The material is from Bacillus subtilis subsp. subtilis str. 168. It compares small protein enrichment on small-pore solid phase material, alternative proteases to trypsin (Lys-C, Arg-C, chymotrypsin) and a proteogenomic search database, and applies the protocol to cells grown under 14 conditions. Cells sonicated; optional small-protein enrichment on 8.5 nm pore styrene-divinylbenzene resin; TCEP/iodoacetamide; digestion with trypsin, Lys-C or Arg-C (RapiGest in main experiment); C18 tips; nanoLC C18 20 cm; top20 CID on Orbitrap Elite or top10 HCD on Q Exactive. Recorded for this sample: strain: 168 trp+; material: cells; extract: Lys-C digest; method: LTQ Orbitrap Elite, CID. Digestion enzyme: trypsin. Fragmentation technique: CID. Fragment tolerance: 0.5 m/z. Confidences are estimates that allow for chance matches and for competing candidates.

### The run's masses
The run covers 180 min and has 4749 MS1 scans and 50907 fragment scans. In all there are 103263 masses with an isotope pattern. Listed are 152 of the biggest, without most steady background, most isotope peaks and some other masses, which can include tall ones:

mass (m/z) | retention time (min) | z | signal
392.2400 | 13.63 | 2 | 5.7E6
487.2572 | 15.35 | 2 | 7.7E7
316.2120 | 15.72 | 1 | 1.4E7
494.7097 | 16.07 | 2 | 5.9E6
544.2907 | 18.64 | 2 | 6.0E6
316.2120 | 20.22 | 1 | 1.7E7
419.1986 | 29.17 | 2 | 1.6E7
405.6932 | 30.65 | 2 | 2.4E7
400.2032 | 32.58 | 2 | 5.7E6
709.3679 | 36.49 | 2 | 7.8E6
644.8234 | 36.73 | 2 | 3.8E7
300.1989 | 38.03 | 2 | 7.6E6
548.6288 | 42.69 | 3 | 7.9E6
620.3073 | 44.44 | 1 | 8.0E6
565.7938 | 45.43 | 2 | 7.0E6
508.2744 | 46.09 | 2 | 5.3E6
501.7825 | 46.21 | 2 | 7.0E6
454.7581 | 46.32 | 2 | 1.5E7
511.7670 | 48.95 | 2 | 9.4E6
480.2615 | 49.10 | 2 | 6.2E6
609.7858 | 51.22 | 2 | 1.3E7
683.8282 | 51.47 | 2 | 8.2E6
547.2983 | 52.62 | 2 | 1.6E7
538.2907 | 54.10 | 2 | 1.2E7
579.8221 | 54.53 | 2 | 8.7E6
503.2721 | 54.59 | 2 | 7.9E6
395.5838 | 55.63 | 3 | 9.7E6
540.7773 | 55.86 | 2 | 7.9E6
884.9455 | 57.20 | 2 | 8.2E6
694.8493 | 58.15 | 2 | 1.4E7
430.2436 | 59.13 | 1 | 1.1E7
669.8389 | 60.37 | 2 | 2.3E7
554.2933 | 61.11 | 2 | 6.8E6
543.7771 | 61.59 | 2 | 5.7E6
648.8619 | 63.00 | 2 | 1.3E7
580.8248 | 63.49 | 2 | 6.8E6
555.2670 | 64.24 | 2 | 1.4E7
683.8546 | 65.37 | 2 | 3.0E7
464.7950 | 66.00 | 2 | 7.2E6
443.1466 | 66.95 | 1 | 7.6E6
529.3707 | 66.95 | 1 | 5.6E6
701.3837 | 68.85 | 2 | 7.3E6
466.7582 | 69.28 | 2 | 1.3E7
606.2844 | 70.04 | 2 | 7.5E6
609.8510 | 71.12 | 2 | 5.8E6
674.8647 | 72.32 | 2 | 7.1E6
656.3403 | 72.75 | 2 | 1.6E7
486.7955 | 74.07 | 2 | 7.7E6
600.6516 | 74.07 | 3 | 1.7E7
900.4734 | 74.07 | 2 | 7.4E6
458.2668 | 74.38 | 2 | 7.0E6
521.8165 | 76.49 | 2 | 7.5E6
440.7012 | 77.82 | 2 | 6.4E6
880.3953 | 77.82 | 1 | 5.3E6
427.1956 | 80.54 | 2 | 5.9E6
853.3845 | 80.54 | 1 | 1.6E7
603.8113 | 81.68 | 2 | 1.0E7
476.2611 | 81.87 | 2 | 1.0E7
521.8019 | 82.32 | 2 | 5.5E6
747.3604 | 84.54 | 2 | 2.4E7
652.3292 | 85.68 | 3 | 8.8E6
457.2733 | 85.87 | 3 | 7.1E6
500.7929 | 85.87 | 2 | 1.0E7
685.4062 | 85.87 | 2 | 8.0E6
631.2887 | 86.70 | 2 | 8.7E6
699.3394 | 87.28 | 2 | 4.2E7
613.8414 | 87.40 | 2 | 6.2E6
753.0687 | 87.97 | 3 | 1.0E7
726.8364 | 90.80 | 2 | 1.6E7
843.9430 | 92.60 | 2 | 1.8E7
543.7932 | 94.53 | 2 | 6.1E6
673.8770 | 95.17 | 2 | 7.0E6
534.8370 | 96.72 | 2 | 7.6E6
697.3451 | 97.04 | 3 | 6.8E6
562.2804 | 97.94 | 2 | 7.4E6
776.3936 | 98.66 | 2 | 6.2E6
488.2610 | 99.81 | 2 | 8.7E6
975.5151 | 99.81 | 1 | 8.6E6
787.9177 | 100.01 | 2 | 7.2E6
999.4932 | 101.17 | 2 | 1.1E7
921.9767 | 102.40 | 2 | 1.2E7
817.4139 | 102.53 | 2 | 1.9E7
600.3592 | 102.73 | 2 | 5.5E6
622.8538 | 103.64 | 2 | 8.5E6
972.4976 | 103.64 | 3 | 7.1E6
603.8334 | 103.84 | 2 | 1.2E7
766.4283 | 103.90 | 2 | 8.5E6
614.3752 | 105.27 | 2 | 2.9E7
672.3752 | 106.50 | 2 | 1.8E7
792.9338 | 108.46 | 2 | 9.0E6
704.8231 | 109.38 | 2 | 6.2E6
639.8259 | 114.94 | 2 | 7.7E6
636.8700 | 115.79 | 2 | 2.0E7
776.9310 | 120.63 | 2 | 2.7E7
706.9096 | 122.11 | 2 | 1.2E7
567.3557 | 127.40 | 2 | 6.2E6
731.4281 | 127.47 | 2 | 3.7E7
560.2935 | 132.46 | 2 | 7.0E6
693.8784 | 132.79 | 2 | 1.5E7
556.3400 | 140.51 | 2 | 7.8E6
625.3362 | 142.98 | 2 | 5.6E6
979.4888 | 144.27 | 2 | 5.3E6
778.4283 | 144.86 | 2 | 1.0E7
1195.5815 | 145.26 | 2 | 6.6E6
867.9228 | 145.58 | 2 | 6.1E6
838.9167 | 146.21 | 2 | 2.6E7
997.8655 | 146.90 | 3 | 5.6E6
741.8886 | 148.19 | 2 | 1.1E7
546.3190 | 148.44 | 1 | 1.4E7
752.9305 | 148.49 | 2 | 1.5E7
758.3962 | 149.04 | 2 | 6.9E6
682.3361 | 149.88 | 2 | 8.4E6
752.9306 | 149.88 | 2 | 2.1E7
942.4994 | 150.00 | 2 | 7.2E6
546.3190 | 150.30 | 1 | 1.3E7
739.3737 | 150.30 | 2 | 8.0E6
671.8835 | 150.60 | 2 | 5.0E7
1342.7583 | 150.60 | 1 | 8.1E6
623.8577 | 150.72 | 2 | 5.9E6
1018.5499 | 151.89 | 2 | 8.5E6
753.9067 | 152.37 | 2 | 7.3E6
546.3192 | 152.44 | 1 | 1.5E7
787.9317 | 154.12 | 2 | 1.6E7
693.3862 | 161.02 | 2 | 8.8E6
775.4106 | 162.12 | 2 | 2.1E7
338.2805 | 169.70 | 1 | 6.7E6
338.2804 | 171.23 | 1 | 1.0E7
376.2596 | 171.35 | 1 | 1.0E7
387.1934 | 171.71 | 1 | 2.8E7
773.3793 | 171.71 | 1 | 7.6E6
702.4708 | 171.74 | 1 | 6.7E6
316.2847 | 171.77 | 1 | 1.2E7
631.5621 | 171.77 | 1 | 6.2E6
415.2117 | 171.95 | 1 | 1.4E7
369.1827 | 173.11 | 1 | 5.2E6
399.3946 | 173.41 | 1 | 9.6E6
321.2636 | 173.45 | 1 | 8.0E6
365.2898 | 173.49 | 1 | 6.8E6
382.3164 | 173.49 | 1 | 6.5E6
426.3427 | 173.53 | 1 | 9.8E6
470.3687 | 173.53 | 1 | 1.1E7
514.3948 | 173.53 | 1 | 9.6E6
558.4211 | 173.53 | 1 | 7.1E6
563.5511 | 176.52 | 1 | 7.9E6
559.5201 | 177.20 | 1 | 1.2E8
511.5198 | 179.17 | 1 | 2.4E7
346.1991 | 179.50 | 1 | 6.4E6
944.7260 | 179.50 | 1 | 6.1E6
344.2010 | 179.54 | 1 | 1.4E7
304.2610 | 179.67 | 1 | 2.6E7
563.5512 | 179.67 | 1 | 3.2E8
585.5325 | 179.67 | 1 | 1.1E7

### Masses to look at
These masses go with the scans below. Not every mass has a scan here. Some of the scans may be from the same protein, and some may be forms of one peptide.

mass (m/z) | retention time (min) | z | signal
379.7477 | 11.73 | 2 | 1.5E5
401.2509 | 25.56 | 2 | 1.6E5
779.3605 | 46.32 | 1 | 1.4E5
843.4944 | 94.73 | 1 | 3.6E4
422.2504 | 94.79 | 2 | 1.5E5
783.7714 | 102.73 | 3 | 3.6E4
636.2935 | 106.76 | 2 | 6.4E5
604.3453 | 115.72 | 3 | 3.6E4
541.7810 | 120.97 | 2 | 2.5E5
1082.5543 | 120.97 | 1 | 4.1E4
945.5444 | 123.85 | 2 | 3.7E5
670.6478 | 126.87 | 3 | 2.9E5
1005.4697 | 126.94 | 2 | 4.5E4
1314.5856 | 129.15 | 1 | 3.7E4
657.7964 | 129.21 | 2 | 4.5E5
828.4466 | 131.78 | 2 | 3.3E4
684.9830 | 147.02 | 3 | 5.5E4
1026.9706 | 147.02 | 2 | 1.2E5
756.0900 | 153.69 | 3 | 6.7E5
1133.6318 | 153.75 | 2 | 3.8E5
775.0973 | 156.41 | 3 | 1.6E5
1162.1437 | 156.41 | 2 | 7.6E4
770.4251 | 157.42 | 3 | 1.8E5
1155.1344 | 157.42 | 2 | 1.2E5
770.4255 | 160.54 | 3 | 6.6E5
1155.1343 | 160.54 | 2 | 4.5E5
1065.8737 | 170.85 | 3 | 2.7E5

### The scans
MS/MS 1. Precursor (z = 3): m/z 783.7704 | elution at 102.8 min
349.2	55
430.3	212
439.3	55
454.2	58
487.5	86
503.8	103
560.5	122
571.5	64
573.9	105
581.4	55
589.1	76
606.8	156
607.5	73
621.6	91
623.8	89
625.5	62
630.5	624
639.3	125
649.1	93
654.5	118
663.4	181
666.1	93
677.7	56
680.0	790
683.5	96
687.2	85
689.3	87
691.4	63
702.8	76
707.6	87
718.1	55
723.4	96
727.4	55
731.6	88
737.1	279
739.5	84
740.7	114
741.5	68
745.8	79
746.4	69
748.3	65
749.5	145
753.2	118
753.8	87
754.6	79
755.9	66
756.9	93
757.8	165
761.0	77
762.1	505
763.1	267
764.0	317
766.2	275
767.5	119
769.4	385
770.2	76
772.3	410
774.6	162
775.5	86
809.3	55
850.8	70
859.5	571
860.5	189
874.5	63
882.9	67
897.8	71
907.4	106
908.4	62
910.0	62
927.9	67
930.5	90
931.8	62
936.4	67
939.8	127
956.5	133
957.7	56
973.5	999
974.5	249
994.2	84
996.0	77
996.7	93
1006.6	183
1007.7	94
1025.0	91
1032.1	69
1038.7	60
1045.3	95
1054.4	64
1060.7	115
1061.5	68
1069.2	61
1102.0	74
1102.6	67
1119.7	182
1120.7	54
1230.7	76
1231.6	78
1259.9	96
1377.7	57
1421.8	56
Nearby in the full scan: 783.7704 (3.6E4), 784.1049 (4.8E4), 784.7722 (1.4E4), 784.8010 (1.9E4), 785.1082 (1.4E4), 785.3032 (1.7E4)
Peaks accounted for:
* 349.2 = y3
* 430.3 = y7^2+
* 487.5 = y8^2+
* 503.8 = b10^2+
* 560.5 = b11^2+
* 589.1 = b12^2+
* 606.8 = y11-H2O^2+
* 607.5 = b6
* 630.5 = b13-H2O^2+
* 639.3 = b13^2+
* 663.4 = y12-H2O^2+
* 680.0 = b14-H2O^2+
* 737.1 = b15-H2O^2+
* 859.5 = y7
* 860.5 = y7 13C
* 907.4 = b9
* 908.4 = b9 13C
* 956.5 = y8-NH3
* 957.7 = y8-NH3 13C
* 973.5 = y8
* 974.5 = y8 13C
* 1006.6 = b10
* 1007.7 = b10 13C
* 1069.2 = y20^2+
* 1119.7 = b11
* 1120.7 = b11 13C
* 1230.7 = y11
Putative peptide: IVAVSHVSNVLGTVNPIK[Carbamyl]EMAK
Probability correct: 0.90
Source protein: Cysteine desulfurase SufS (sufS, O32164)

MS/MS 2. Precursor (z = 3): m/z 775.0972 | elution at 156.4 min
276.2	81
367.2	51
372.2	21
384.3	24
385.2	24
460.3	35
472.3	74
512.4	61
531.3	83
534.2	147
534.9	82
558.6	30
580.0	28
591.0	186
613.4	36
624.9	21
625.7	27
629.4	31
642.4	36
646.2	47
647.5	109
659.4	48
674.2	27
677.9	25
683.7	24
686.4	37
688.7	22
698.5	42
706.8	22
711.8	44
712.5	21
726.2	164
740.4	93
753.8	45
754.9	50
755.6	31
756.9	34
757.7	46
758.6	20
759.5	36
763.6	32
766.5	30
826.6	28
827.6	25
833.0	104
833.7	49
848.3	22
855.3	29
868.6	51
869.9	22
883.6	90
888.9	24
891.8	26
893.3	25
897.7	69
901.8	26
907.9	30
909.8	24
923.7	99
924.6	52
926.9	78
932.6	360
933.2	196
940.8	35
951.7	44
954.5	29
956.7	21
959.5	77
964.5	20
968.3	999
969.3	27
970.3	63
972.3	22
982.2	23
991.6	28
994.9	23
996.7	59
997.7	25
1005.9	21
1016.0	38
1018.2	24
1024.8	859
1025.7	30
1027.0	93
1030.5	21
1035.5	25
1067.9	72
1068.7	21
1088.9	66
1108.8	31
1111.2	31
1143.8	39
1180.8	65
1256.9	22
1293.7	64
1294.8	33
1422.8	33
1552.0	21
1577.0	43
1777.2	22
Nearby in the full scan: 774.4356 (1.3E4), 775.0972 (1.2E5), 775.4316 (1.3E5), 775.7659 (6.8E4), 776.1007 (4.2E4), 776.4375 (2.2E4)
Peaks accounted for:
* 276.2 = y2
* 367.2 = b3-H2O
* 385.2 = b3
* 460.3 = y4
* 472.3 = b4
* 531.3 = y5
* 534.2 = b10^2+
* 591.0 = b11^2+
* 647.5 = b12^2+
* 659.4 = y6
* 698.5 = b6
* 740.4 = y13-H2O^2+
* 826.6 = b8
* 833.0 = b15^2+
* 883.6 = y8-H2O
* 923.7 = b17-H2O^2+
* 932.6 = b17^2+
* 954.5 = b9
* 968.3 = b18^2+
* 970.3 = y18^2+
* 1024.8 = b19^2+
* 1027.0 = y19^2+
* 1030.5 = y9
* 1088.9 = b20^2+
* 1143.8 = y10
* 1180.8 = b11
* 1293.7 = b12
* 1294.8 = b12 13C
* 1422.8 = b13
Putative peptide: [Carbamidomethyl]-ITLSPEGAQLLLEEIQAALKE
Probability correct: 0.70
Could also be: none of these [0.30]
Source protein: Putative transition state regulator Abh (abh, P39758), if the peptide is right

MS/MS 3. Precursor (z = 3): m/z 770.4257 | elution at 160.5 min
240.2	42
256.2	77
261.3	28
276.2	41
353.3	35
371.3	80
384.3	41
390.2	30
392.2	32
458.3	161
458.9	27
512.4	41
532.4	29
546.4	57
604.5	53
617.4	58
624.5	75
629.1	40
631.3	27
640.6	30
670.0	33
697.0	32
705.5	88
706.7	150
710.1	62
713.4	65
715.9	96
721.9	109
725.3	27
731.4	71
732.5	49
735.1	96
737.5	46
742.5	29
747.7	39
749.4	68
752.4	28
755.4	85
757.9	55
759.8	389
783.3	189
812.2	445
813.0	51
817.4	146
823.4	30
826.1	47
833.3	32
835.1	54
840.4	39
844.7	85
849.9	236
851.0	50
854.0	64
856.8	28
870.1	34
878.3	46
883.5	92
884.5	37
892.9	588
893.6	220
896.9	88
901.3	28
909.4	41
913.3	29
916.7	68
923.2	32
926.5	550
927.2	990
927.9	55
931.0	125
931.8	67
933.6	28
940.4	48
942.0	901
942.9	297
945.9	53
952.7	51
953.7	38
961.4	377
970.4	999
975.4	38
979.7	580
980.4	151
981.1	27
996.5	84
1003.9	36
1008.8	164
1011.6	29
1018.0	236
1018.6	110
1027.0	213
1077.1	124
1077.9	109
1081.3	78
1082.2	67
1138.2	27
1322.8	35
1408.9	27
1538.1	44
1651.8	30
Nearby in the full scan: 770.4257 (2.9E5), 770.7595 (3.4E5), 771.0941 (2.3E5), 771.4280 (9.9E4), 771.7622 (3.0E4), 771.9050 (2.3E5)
Peaks accounted for:
* 240.2 = b2-H2O
* 276.2 = y2
* 353.3 = b3-H2O
* 458.3 = b4
* 629.1 = y11^2+
* 640.6 = b12^2+
* 749.4 = y13^2+
* 755.4 = y7-NH3
* 812.2 = b8
* 813.0 = b8 13C
* 817.4 = b15-H2O^2+ or b15-NH3^2+
* 826.1 = b15^2+
* 883.5 = y8-H2O
* 926.5 = y17^2+
* 940.4 = b9
* 961.4 = b18^2+
* 970.4 = y18^2+
* 1008.8 = b19-H2O^2+
* 1027.0 = y19^2+
* 1077.1 = y20^2+
* 1408.9 = b13
Putative peptide: [Carbamyl]-ITLSPEGAQLLLEEIQAALKE
Probability correct: 0.90
Source protein: Putative transition state regulator Abh (abh, P39758)

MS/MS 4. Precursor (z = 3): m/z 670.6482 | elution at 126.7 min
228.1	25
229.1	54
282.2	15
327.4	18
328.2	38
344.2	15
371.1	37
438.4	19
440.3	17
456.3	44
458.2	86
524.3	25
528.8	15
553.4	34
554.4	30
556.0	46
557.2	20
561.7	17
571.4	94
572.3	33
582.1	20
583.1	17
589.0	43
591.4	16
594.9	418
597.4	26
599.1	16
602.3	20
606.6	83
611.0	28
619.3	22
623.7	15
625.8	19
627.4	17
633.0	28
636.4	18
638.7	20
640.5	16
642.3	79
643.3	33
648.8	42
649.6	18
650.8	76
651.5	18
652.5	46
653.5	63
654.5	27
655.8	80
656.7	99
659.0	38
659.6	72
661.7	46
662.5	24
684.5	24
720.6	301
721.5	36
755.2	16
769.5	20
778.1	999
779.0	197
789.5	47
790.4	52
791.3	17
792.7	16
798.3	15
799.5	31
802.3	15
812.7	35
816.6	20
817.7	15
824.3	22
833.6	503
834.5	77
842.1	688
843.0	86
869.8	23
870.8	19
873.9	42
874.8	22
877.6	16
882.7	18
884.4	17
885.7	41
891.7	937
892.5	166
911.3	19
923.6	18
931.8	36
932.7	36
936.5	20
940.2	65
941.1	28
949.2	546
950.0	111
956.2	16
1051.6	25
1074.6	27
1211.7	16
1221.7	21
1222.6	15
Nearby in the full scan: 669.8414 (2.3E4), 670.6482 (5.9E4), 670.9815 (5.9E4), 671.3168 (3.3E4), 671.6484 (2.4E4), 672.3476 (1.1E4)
Peaks accounted for:
* 229.1 = b2
* 328.2 = b3
* 371.1 = y3
* 456.3 = b4
* 458.2 = y4
* 571.4 = y5
* 572.3 = y5 13C
* 594.9 = y15^3+
* 606.6 = y10^2+
* 642.3 = y6
* 643.3 = y6 13C
* 684.5 = b6
* 720.6 = y12^2+ or b12^2+
* 778.1 = y13^2+
* 789.5 = y7
* 799.5 = b7
* 842.1 = y14^2+
* 891.7 = y15^2+
* 949.2 = y16^2+
* 1051.6 = y9
* 1074.6 = b9
Putative peptide: IDVQDLDC[Carbamidomethyl]DFFALSSHK
Probability correct: 0.99
Source protein: Cysteine desulfurase SufS (sufS, O32164)

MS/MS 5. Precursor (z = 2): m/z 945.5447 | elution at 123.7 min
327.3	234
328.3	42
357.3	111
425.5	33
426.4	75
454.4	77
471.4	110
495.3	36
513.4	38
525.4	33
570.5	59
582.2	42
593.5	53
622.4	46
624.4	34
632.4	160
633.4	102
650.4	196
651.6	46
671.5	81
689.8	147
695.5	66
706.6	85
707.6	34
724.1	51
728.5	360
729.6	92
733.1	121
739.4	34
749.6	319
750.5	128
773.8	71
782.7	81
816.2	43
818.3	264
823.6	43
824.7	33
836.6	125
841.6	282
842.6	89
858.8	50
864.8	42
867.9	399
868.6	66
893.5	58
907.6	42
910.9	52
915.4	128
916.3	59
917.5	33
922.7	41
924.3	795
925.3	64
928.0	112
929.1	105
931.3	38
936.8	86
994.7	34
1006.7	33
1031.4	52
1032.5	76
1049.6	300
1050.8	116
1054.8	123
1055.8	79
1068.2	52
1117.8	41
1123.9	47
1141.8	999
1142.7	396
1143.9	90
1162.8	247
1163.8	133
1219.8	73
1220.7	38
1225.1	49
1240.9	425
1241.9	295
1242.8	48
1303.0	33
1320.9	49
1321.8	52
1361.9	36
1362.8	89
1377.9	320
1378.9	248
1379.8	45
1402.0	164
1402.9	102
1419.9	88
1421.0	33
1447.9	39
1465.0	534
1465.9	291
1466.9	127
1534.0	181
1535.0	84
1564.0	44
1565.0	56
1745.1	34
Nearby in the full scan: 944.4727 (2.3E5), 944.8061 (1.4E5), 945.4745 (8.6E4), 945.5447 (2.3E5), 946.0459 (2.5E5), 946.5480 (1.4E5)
Peaks accounted for:
* 327.3 = b3
* 357.3 = y3
* 426.4 = b4
* 454.4 = y4-NH3
* 471.4 = y4
* 495.3 = b5-H2O
* 513.4 = b5
* 570.5 = y5
* 622.4 = a6
* 632.4 = b6-H2O
* 650.4 = b6
* 651.6 = b6 13C
* 671.5 = y6
* 689.8 = y13^2+
* 728.5 = y7
* 729.6 = y7 13C
* 733.1 = y14^2+
* 749.6 = b7
* 750.5 = b7 13C
* 782.7 = y15^2+
* 818.3 = y16^2+
* 823.6 = y8-H2O
* 836.6 = b8
* 841.6 = y8
* 842.6 = y8 13C
* 867.9 = y17^2+
* 936.8 = parent-H2O^2+
* 1049.6 = b10
* 1050.8 = b10 13C
* 1054.8 = y10
* 1055.8 = y10 13C
* 1141.8 = y11
* 1142.7 = y11 13C
* 1162.8 = b11
* 1163.8 = b11 13C
* 1219.8 = b12
* 1220.7 = b12 13C
* 1240.9 = y12
* 1241.9 = y12 13C
* 1320.9 = b13
* 1377.9 = y13
* 1378.9 = y13 13C
* 1402.0 = b14-H2O
* 1402.9 = b14-H2O 13C
* 1419.9 = b14
* 1421.0 = b14 13C
* 1447.9 = y14-NH3
* 1465.0 = y14
* 1465.9 = y14 13C
* 1534.0 = b15
* 1535.0 = b15 13C
* 1564.0 = y15
Putative peptide: [Carbamyl]-IVAVSHVSNVLGTVNPIK
Probability correct: 0.85
Could also be: none of these [0.15]
Source protein: Cysteine desulfurase SufS (sufS, O32164)

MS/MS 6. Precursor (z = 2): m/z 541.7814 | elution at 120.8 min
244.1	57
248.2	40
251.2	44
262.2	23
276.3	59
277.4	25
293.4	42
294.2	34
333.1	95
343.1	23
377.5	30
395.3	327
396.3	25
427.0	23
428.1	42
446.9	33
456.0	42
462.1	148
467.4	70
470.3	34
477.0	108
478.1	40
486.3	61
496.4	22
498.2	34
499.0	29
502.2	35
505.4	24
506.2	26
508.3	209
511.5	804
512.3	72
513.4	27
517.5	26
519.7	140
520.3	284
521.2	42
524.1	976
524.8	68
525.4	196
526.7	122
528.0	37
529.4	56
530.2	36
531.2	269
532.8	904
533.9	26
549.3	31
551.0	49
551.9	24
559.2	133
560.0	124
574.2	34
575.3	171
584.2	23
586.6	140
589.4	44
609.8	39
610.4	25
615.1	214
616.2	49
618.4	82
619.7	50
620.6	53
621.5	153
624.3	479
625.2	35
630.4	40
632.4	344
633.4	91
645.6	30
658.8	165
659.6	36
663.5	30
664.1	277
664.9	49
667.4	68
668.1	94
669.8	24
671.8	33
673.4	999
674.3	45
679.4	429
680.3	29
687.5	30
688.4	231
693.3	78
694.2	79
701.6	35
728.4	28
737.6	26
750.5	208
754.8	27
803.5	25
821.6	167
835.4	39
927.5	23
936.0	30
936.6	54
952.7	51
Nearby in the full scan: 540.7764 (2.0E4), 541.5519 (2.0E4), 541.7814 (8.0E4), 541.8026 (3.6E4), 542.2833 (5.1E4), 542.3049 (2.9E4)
Peaks accounted for:
* 244.1 = b2-H2O
* 248.2 = y2
* 262.2 = b2
* 333.1 = b3
* 395.3 = y3
* 396.3 = y3 13C
* 462.1 = b4
* 477.0 = y8^2+
* 508.3 = y4
* 532.8 = parent-H2O^2+
* 575.3 = b5
* 621.5 = y5
* 688.4 = b6
* 750.5 = y6
* 803.5 = y7-H2O
* 821.6 = y7
* 835.4 = b7
Putative peptide: [Carbamyl]-SMAEIIFTK
Probability correct: 0.90
Source protein: Cysteine desulfurase SufS (sufS, O32164)

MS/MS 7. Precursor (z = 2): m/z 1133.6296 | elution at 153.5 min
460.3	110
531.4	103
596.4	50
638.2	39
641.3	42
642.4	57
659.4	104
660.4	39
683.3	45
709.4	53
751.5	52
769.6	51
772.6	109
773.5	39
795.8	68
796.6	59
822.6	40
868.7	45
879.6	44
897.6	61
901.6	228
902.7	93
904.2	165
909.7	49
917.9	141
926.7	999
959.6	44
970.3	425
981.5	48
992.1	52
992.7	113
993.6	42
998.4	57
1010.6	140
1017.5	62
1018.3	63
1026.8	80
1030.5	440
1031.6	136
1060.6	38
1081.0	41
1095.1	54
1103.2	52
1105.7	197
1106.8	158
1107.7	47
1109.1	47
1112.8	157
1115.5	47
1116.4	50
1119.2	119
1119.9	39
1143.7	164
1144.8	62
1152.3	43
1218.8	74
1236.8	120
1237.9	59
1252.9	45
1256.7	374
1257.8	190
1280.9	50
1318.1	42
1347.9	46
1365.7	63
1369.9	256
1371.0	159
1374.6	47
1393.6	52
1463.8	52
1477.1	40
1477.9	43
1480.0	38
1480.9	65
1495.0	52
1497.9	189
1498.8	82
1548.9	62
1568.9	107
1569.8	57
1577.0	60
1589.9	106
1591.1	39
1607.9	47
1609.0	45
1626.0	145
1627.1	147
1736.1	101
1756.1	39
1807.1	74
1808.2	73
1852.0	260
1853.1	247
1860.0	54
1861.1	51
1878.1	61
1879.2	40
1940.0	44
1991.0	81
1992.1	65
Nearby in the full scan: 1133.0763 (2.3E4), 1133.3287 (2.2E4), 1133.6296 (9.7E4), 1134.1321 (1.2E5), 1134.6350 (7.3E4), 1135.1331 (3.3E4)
Against scan 3, this peptide measures about 43.01 Da lighter. Shared peaks include that scan's y17^2+, y18^2+ and y19^2+. Moved by the same mass: scan 3's b8 to 769.6, b9 to 897.6, b13 to 1365.7.
Peaks accounted for:
* 460.3 = y4
* 531.4 = y5
* 642.4 = y6-NH3
* 659.4 = y6
* 660.4 = y6 13C
* 751.5 = b8-H2O
* 769.6 = b8
* 772.6 = y7
* 773.5 = y7 13C
* 879.6 = b9-H2O
* 897.6 = b9
* 901.6 = y8
* 902.7 = y8 13C
* 926.7 = y17^2+
* 970.3 = y18^2+
* 992.7 = b10-H2O
* 1010.6 = b10
* 1026.8 = y19^2+
* 1030.5 = y9
* 1031.6 = y9 13C
* 1105.7 = b11-H2O
* 1106.8 = b11-H2O 13C
* 1143.7 = y10
* 1144.8 = y10 13C
* 1218.8 = b12-H2O
* 1236.8 = b12
* 1237.9 = b12 13C
* 1256.7 = y11
* 1257.8 = y11 13C
* 1347.9 = b13-H2O
* 1365.7 = b13
* 1369.9 = y12
* 1371.0 = y12 13C
* 1477.9 = b14-NH3
* 1480.9 = y13-NH3
* 1495.0 = b14
* 1497.9 = y13
* 1498.8 = y13 13C
* 1568.9 = y14
* 1569.8 = y14 13C
* 1589.9 = b15-H2O
* 1591.1 = b15-H2O 13C
* 1626.0 = y15
* 1627.1 = y15 13C
* 1736.1 = b16
* 1807.1 = b17
* 1808.2 = b17 13C
* 1852.0 = y17
* 1853.1 = y17 13C
* 1860.0 = b18-H2O
* 1878.1 = b18
* 1879.2 = b18 13C
* 1991.0 = b19
* 1992.1 = b19 13C
Putative peptide: ITLSPEGAQLLLEEIQAALKE
Probability correct: 0.99
Source protein: Putative transition state regulator Abh (abh, P39758)

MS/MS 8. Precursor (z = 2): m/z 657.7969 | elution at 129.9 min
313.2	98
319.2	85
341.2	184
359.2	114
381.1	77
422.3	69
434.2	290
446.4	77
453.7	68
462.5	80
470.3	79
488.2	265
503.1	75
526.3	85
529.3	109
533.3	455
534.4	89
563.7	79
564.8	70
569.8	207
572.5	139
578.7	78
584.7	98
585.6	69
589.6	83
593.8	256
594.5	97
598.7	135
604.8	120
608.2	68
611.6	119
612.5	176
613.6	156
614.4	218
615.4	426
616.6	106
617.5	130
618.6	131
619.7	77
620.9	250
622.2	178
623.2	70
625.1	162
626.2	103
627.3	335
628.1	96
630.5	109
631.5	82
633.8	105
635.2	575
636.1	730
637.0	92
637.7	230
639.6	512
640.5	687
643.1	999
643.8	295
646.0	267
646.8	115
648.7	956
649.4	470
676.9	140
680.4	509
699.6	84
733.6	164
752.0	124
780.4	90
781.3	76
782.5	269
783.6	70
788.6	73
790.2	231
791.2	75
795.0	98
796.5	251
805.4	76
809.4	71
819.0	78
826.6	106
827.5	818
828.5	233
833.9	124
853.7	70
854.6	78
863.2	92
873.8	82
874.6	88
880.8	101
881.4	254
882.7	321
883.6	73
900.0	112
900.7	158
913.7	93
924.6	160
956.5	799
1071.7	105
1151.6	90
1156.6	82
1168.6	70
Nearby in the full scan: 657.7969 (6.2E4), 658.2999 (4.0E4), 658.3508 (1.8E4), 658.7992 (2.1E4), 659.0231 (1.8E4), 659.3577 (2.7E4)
Peaks accounted for:
* 319.2 = y3
* 341.2 = b3-H2O
* 359.2 = b3
* 434.2 = y4
* 470.3 = b4-H2O
* 488.2 = b4
* 533.3 = y5
* 534.4 = y5 13C
* 635.2 = b5
* 648.7 = parent-H2O^2+
* 680.4 = y6
* 809.4 = y7-H2O
* 827.5 = y7
* 828.5 = y7 13C
* 881.4 = b7
* 956.5 = y8
* 1156.6 = y10
* 1168.6 = b10
Putative peptide: [Carbamyl]-DSIEFFVDGDK
Probability correct: 0.80
Could also be: none of these [0.20]
Source protein: Putative transition state regulator Abh (abh, P39758), if the peptide is right

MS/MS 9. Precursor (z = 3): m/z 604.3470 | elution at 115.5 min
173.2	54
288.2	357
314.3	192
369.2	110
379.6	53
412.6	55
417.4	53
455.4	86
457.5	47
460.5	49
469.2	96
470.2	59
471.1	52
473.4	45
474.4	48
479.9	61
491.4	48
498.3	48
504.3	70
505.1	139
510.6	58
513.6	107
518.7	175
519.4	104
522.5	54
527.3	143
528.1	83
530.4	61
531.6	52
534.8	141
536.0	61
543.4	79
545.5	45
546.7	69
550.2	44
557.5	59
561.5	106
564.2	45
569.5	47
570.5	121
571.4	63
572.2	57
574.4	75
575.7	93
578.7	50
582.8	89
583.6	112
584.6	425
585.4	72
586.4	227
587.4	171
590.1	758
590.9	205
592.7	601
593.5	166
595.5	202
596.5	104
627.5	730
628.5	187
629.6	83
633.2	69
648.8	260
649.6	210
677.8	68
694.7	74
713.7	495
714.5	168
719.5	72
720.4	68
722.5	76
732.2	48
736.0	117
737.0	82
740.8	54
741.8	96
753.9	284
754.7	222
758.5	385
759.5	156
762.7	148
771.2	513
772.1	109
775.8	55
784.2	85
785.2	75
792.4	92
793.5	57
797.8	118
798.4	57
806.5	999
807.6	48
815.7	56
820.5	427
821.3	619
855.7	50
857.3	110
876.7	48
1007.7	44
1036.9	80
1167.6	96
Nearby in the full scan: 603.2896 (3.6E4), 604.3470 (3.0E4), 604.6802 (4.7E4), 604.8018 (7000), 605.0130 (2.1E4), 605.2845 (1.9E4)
Peaks accounted for:
* 288.2 = y2
* 314.3 = y5^2+
* 369.2 = b3-NH3
* 417.4 = y3
* 498.3 = b4-NH3
* 527.3 = b9^2+
* 530.4 = y4
* 592.7 = y10^2+ or b10^2+
* 627.5 = y5
* 648.8 = y11^2+
* 713.7 = y12^2+
* 758.5 = y6
* 759.5 = y6 13C
* 762.7 = b13^2+
* 771.2 = y13^2+
* 820.5 = y14^2+
Putative peptide: K[Carbamyl]VDELGRIVMPIELR
Probability correct: 0.60
Could also be: [Carbamyl]-KVDELGRIVMPIELR [0.30]
Positional isomers that this scan does not fully resolve.
Source protein: Putative transition state regulator Abh (abh, P39758)

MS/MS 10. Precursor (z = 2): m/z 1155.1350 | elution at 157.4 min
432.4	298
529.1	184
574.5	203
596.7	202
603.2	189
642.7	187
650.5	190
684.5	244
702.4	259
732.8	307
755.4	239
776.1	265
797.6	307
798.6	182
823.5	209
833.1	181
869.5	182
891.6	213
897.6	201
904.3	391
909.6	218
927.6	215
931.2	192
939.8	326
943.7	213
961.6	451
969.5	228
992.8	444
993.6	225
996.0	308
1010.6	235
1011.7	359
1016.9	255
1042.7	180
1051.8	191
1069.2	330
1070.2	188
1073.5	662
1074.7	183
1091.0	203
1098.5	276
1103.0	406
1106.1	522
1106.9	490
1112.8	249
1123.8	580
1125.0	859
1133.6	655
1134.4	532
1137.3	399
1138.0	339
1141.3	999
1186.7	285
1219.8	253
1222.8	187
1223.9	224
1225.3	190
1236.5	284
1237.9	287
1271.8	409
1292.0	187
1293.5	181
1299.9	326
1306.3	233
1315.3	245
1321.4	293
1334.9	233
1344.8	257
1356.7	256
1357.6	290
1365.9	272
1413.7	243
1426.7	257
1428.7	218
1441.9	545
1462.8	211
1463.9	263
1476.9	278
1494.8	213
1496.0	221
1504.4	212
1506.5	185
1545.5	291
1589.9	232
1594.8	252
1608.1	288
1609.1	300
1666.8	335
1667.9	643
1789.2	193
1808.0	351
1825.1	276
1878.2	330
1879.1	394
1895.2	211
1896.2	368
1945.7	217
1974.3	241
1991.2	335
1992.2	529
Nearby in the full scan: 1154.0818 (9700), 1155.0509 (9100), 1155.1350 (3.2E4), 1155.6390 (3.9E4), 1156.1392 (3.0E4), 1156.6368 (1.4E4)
Compared with scan 7, this peptide measures about 43.01 Da heavier. The peaks in common include scan 7's b9, b10, b13, b14, b18 and b19. Moved by the same mass: scan 7's y5 to 574.5, y6 to 702.4, y9 to 1073.5, y10 to 1186.7, y11 to 1299.9.
Peaks accounted for:
* 432.4 = y3
* 574.5 = y5
* 650.5 = y11^2+
* 684.5 = y6-H2O
* 702.4 = y6
* 869.5 = a9
* 897.6 = b9
* 927.6 = y8-NH3
* 1010.6 = b10
* 1073.5 = y9
* 1123.8 = b11
* 1186.7 = y10
* 1219.8 = b12-NH3
* 1299.9 = y11
* 1365.9 = b13
* 1476.9 = b14-H2O
* 1494.8 = b14
* 1589.9 = b15-H2O
* 1608.1 = b15
* 1609.1 = b15 13C
* 1789.2 = b17-H2O
* 1878.2 = b18
* 1879.1 = b18 13C
* 1895.2 = y17
* 1974.3 = b19-NH3
* 1991.2 = b19
Putative peptide: ITLSPEGAQLLLEEIQAALK[Carbamyl]E
Probability correct: 0.90
Source protein: Putative transition state regulator Abh (abh, P39758)

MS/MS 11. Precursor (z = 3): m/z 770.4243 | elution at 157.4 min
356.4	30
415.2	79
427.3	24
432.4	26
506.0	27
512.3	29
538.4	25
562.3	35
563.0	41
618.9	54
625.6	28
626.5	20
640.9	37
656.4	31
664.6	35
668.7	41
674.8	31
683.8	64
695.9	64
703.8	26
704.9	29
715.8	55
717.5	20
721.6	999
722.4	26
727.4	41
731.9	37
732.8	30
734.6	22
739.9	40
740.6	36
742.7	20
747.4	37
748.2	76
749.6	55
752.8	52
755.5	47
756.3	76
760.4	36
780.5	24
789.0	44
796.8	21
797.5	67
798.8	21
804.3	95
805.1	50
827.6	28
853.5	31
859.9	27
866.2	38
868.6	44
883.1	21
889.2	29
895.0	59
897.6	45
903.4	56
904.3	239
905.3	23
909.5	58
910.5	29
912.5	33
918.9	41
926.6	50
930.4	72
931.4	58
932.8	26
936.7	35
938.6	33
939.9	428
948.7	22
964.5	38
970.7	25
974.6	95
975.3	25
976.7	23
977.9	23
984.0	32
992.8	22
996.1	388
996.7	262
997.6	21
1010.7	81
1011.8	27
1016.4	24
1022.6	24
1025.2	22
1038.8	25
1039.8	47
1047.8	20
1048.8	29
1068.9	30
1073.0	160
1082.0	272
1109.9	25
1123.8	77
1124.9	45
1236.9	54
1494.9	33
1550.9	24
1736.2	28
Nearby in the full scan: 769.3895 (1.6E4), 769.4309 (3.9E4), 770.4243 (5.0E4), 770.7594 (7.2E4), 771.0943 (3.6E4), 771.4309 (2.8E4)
The same neutral mass as scan 10, in a different charge state and at about the same time. Recurring here: scan 10's b9, b10, b11, b14 and y3.
Peaks accounted for:
* 432.4 = y3
* 804.3 = b15^2+
* 897.6 = b9
* 904.3 = b17^2+
* 926.6 = y8-H2O
* 939.9 = b18^2+
* 996.1 = b19^2+
* 1010.7 = b10
* 1011.8 = b10 13C
* 1073.0 = b20-H2O^2+
* 1082.0 = b20^2+
* 1123.8 = b11
* 1124.9 = b11 13C
* 1236.9 = b12
* 1494.9 = b14
* 1736.2 = b16
Putative peptide: ITLSPEGAQLLLEEIQAALK[Carbamyl]E
Probability correct: 0.90
Source protein: Putative transition state regulator Abh (abh, P39758)

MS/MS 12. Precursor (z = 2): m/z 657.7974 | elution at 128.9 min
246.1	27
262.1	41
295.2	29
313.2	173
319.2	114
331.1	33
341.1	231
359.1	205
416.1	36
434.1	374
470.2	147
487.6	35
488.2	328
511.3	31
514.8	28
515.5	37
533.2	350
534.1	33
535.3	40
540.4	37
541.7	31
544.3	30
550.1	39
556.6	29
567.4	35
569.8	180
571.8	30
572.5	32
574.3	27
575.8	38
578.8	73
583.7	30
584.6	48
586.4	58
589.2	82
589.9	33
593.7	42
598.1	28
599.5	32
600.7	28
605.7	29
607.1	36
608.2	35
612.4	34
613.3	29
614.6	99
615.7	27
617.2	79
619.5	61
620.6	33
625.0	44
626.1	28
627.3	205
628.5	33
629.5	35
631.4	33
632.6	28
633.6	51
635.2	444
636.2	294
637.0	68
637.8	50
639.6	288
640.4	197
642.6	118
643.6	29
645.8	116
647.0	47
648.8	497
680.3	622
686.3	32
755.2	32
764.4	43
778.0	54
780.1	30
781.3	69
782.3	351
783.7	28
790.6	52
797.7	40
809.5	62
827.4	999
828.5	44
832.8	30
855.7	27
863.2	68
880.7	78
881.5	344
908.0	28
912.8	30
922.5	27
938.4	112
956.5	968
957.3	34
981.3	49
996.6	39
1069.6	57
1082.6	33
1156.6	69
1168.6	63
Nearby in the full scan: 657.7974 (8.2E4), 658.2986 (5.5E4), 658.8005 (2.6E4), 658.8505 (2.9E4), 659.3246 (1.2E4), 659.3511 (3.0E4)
Peaks accounted for:
* 246.1 = b2
* 262.1 = y2
* 319.2 = y3
* 331.1 = a3
* 341.1 = b3-H2O
* 359.1 = b3
* 434.1 = y4
* 470.2 = b4-H2O
* 488.2 = b4
* 533.2 = y5
* 534.1 = y5 13C
* 569.8 = y10-H2O^2+
* 617.2 = b5-H2O
* 635.2 = b5
* 648.8 = parent-H2O^2+
* 680.3 = y6
* 764.4 = b6-H2O
* 782.3 = b6
* 809.5 = y7-H2O
* 827.4 = y7
* 828.5 = y7 13C
* 881.5 = b7
* 938.4 = y8-H2O
* 956.5 = y8
* 996.6 = b8
* 1069.6 = y9
* 1156.6 = y10
* 1168.6 = b10
Putative peptide: [Carbamyl]-DSIEFFVDGDK
Probability correct: 0.90
Source protein: Putative transition state regulator Abh (abh, P39758)

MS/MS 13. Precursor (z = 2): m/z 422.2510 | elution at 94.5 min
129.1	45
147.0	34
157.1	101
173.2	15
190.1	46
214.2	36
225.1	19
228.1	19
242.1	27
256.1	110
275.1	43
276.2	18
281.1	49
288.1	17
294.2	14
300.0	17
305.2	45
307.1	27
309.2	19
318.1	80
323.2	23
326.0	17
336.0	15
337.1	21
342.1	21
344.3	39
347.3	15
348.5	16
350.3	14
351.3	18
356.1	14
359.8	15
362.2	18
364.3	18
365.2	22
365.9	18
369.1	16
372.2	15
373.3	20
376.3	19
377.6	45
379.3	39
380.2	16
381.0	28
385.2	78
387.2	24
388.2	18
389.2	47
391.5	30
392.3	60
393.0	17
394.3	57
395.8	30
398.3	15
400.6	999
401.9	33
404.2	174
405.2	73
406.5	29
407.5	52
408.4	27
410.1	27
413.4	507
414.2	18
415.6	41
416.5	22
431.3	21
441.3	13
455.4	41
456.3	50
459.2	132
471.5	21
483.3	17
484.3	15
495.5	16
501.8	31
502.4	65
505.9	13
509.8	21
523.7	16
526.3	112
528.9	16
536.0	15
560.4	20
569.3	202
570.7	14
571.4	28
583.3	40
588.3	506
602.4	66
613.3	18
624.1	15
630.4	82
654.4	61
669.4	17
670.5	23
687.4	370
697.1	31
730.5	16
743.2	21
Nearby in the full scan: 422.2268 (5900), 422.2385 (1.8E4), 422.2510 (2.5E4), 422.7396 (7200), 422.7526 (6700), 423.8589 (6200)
Peaks accounted for:
* 147.0 = y1
* 157.1 = b1
* 256.1 = b2
* 275.1 = y2
* 385.2 = b3
* 413.4 = parent-H2O^2+
* 456.3 = b4
* 459.2 = y4
* 569.3 = b5
* 588.3 = y5
* 687.4 = y6
Putative peptide: [Carbamyl]-LVEALQK
Probability correct: 0.90
Source protein: Cysteine desulfurase SufS (sufS, O32164)

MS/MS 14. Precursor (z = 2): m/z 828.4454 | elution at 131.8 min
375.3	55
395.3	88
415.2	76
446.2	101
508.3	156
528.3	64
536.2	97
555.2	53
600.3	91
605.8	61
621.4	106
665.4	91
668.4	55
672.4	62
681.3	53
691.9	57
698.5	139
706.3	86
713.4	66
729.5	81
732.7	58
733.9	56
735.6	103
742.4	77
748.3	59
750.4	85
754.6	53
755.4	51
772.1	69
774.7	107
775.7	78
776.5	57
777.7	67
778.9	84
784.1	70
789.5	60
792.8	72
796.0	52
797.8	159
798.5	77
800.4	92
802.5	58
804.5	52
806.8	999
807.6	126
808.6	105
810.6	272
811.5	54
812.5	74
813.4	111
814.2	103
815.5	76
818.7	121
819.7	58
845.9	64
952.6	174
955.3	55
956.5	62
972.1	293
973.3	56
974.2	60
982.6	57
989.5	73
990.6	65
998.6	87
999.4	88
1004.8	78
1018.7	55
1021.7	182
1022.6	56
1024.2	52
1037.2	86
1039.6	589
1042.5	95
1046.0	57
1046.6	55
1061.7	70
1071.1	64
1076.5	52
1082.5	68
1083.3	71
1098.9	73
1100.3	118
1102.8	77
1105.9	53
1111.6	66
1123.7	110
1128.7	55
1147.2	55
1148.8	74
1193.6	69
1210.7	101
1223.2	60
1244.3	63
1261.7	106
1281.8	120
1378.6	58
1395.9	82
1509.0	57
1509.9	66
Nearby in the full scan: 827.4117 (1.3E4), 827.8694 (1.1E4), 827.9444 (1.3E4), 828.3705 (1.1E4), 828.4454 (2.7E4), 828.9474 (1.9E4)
Against scan 6, the neutral mass is about 573.33 Da heavier. Recurring here: scan 6's y3, y4, y5 and y6. Moved by the same mass: scan 6's b6 to 1261.7 (b11 here).
Peaks accounted for:
* 375.3 = b3
* 395.3 = y3
* 446.2 = b4
* 508.3 = y4
* 600.3 = b5-NH3
* 621.4 = y5
* 698.5 = y12^2+
* 750.4 = y6
* 804.5 = y7-NH3
* 952.6 = y8
* 1039.6 = y9
* 1193.6 = y10-NH3
* 1210.7 = y10
* 1261.7 = b11
* 1281.8 = y11
* 1395.9 = y12
* 1509.0 = y13
* 1509.9 = b13
Putative peptide: FINAK[Carbamyl]SMAEIIFTK
Probability correct: 0.90
Source protein: Cysteine desulfurase SufS (sufS, O32164)

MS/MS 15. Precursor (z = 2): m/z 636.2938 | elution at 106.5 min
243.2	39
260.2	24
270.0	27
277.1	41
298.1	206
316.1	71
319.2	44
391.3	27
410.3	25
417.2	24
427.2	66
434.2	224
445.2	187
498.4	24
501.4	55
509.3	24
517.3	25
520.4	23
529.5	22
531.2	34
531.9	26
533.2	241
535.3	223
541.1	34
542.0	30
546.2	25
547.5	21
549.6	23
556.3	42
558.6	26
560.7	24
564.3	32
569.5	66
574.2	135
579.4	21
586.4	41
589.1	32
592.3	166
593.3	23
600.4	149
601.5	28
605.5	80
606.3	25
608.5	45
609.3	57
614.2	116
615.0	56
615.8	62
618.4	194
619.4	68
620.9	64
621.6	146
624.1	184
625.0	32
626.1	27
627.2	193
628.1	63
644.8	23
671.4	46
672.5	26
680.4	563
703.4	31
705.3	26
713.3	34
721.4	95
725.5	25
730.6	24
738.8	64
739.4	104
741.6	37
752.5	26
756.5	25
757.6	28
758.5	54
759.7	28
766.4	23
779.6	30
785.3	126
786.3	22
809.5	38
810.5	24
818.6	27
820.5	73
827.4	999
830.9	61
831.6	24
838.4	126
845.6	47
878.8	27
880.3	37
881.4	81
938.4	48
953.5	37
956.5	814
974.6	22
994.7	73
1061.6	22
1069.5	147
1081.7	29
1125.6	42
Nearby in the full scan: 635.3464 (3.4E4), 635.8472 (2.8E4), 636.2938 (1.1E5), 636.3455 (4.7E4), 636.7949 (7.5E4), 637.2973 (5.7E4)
Relative to scan 12, this peptide measures about 43.01 Da lighter. The peaks in common include that scan's y3, y4, y5, y6, y7, y8 and y9. Moved by the same mass: scan 12's b3 to 316.1, b4 to 445.2, b5 to 592.3, b6 to 739.4, b7 to 838.4.
Peaks accounted for:
* 298.1 = b3-H2O
* 316.1 = b3
* 319.2 = y3
* 427.2 = b4-H2O
* 434.2 = y4
* 445.2 = b4
* 533.2 = y5
* 535.3 = y9^2+
* 574.2 = b5-H2O
* 592.3 = b5
* 593.3 = b5 13C
* 627.2 = parent-H2O^2+
* 680.4 = y6
* 721.4 = b6-H2O
* 739.4 = b6
* 809.5 = y7-H2O
* 810.5 = y7-H2O 13C
* 820.5 = b7-H2O
* 827.4 = y7
* 838.4 = b7
* 938.4 = y8-H2O
* 956.5 = y8
* 1069.5 = y9
Putative peptide: DSIEFFVDGDK
Probability correct: 0.99
Source protein: Putative transition state regulator Abh (abh, P39758)

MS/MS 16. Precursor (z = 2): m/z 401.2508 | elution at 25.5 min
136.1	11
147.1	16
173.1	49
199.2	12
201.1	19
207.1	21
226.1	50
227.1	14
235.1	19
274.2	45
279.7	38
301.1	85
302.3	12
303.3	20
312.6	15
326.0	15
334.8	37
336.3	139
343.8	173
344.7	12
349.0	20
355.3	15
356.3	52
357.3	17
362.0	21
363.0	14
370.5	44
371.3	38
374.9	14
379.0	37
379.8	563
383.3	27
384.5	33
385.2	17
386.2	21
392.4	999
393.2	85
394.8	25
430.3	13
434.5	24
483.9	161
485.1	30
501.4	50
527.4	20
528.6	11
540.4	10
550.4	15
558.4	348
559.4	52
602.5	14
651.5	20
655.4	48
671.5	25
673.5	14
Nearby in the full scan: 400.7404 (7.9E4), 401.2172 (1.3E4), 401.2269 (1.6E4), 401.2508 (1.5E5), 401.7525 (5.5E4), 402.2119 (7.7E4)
Peaks accounted for:
* 279.7 = y5^2+
* 301.1 = b3
* 336.3 = y6^2+
* 392.4 = parent-H2O^2+
* 501.4 = y4
* 558.4 = y5
* 559.4 = y5 13C
* 655.4 = b6
* 671.5 = y6
Putative peptide: [Carbamyl]-SIGVVRK
Probability correct: 0.90
Source protein: Putative transition state regulator Abh (abh, P39758)

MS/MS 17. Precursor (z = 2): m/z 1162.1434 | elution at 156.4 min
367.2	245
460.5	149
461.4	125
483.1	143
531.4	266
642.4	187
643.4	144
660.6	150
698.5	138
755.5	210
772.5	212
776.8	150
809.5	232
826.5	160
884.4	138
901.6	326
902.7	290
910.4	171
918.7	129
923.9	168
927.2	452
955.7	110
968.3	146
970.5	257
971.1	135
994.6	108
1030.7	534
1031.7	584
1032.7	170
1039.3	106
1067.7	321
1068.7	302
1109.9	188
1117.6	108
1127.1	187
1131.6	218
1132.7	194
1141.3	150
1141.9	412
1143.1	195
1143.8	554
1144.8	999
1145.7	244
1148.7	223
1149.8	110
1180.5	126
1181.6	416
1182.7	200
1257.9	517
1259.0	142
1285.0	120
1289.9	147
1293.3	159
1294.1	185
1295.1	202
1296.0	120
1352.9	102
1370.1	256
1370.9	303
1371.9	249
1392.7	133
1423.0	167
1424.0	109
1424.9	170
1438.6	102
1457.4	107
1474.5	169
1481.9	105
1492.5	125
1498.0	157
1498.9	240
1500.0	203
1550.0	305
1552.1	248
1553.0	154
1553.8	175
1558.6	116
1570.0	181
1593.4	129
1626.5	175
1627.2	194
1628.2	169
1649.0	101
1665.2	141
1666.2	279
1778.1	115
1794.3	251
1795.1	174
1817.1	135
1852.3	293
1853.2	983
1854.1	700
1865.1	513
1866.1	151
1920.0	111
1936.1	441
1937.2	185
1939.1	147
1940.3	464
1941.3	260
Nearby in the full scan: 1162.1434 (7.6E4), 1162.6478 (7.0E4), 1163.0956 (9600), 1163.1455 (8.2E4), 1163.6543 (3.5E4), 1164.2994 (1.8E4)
Relative to scan 7, the neutral mass is about 57.03 Da heavier. Shared peaks include scan 7's y5, y7, y8, y9, y10, y12, y13 and y17. Moved by the same mass: that scan's b8 to 826.5, b10 to 1067.7, b13 to 1423.0.
Peaks accounted for:
* 460.5 = y4
* 531.4 = y5
* 698.5 = b6
* 755.5 = b7
* 772.5 = y7
* 826.5 = b8
* 901.6 = y8
* 1030.7 = y9
* 1067.7 = b10
* 1143.8 = y10
* 1352.9 = y12-NH3
* 1370.1 = y12
* 1423.0 = b13
* 1424.0 = b13 13C
* 1498.0 = y13
* 1665.2 = b15
* 1852.3 = y17
* 1939.1 = y18
Putative peptide: [Carbamidomethyl]-ITLSPEGAQLLLEEIQAALKE
Probability correct: 0.75
Could also be: none of these [0.25]
Source protein: Putative transition state regulator Abh (abh, P39758), if the peptide is right

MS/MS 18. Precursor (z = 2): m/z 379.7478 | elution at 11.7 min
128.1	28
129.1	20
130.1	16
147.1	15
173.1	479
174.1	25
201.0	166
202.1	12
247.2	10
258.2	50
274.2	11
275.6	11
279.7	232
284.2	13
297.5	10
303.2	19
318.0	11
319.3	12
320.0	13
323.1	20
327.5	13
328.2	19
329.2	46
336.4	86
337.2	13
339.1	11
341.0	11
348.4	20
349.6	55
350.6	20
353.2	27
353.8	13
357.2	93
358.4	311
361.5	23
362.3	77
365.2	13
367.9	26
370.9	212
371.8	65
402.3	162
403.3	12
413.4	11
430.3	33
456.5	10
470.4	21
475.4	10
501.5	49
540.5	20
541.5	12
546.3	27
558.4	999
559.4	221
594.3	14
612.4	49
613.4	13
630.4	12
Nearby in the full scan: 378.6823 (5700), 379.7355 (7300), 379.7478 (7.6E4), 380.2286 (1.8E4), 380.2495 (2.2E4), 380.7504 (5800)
Against scan 16, this peptide measures about 43.01 Da lighter. The peaks in common include that scan's y4, y5, y5^2+ and y6^2+. Shifted by that mass: that scan's b3 to 258.2, b6 to 612.4.
Peaks accounted for:
* 173.1 = a2
* 201.0 = b2
* 258.2 = b3
* 279.7 = y5^2+
* 329.2 = a4
* 336.4 = y6^2+
* 357.2 = b4
* 370.9 = parent-H2O^2+
* 402.3 = y3
* 403.3 = y3 13C
* 501.5 = y4
* 558.4 = y5
* 559.4 = y5 13C
* 612.4 = b6
* 613.4 = b6 13C
Putative peptide: SIGVVRK
Probability correct: 0.95
Source protein: Putative transition state regulator Abh (abh, P39758)

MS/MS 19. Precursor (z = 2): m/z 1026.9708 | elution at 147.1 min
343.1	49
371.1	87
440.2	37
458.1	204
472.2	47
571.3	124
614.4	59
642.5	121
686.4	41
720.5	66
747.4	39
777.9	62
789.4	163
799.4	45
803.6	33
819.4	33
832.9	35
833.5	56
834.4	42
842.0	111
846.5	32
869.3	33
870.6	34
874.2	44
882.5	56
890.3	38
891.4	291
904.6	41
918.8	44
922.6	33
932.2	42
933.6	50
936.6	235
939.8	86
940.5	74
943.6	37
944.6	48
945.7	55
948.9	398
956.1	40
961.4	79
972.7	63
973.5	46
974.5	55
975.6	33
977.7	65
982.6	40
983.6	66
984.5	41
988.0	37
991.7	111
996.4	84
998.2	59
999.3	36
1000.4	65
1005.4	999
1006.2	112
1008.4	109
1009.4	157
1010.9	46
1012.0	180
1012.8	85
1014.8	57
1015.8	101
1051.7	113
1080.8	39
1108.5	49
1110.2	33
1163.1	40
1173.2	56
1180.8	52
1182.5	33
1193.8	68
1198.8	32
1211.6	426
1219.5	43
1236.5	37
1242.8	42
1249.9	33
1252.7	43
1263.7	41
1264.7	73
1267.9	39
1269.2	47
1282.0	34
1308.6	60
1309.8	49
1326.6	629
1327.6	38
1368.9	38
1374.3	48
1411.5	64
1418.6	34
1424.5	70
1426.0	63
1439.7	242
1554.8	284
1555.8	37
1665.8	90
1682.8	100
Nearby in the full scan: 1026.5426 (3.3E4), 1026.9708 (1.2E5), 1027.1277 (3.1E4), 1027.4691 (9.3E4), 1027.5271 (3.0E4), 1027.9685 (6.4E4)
Compared with scan 4, this peptide measures about 43.00 Da heavier. Shared peaks include that scan's y4, y5, y6, y7, y9, y14^2+, y15^2+ and y16^2+.
Peaks accounted for:
* 371.1 = y3 or b3
* 440.2 = y4-H2O
* 458.1 = y4
* 571.3 = y5
* 614.4 = b5
* 642.5 = y6
* 789.4 = y7
* 842.0 = y14^2+
* 891.4 = y15^2+
* 936.6 = y8
* 948.9 = y16^2+
* 1051.7 = y9
* 1211.6 = y10
* 1264.7 = b10
* 1308.6 = y11-H2O
* 1326.6 = y11
* 1327.6 = y11 13C
* 1411.5 = b11
* 1439.7 = y12
* 1554.8 = y13
* 1555.8 = y13 13C
* 1665.8 = b14-NH3 or y14-NH3
* 1682.8 = y14 or b14
Putative peptide: [Carbamyl]-IDVQDLDC[Carbamidomethyl]DFFALSSHK
Probability correct: 0.85
Could also be: none of these [0.15]
Source protein: Cysteine desulfurase SufS (sufS, O32164)

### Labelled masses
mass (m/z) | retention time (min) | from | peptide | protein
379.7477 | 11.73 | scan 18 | SIGVVRK | abh
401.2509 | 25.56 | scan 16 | [Carbamyl]-SIGVVRK | abh
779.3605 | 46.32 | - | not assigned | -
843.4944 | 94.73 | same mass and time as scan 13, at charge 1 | [Carbamyl]-LVEALQK | sufS
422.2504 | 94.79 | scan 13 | [Carbamyl]-LVEALQK | sufS
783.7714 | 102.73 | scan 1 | IVAVSHVSNVLGTVNPIK[Carbamyl]EMAK | sufS
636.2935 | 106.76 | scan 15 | DSIEFFVDGDK | abh
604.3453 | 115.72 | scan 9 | K[Carbamyl]VDELGRIVMPIELR (site uncertain) | abh
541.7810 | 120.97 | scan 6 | [Carbamyl]-SMAEIIFTK | sufS
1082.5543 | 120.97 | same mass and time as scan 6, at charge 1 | [Carbamyl]-SMAEIIFTK | sufS
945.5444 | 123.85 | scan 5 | [Carbamyl]-IVAVSHVSNVLGTVNPIK | sufS
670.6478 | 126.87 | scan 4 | IDVQDLDC[Carbamidomethyl]DFFALSSHK | sufS
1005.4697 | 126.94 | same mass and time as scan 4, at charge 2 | IDVQDLDC[Carbamidomethyl]DFFALSSHK | sufS
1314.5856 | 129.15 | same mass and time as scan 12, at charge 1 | [Carbamyl]-DSIEFFVDGDK | abh
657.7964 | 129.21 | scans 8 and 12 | [Carbamyl]-DSIEFFVDGDK | abh
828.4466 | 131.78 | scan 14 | FINAK[Carbamyl]SMAEIIFTK | sufS
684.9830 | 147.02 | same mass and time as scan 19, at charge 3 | [Carbamyl]-IDVQDLDC[Carbamidomethyl]DFFALSSHK | sufS
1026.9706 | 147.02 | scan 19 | [Carbamyl]-IDVQDLDC[Carbamidomethyl]DFFALSSHK | sufS
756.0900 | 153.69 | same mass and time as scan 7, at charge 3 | ITLSPEGAQLLLEEIQAALKE | abh
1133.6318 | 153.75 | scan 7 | ITLSPEGAQLLLEEIQAALKE | abh
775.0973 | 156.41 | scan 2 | [Carbamidomethyl]-ITLSPEGAQLLLEEIQAALKE (uncertain) | abh, if the peptide is right
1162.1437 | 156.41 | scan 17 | [Carbamidomethyl]-ITLSPEGAQLLLEEIQAALKE (uncertain) | abh, if the peptide is right
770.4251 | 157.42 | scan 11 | ITLSPEGAQLLLEEIQAALK[Carbamyl]E | abh
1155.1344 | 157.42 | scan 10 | ITLSPEGAQLLLEEIQAALK[Carbamyl]E | abh
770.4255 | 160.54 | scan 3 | [Carbamyl]-ITLSPEGAQLLLEEIQAALKE | abh
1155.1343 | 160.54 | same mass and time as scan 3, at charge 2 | [Carbamyl]-ITLSPEGAQLLLEEIQAALKE | abh
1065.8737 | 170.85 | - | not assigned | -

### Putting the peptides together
- Scans 1, 4, 5, 6, 13, 14 and 19: 6 peptides of Cysteine desulfurase SufS (sufS, O32164). These scans cover residues 77-90, 165-186, 208-224 and 391-397 of its 406 residues.
- Scans 3, 7, 9, 10, 11, 12, 15, 16 and 18: 4 peptides of Putative transition state regulator Abh (abh, P39758). These scans cover residues 3-23, 32-42 and 72-92 of its 92 residues. Scans 2, 8 and 17 may belong here too.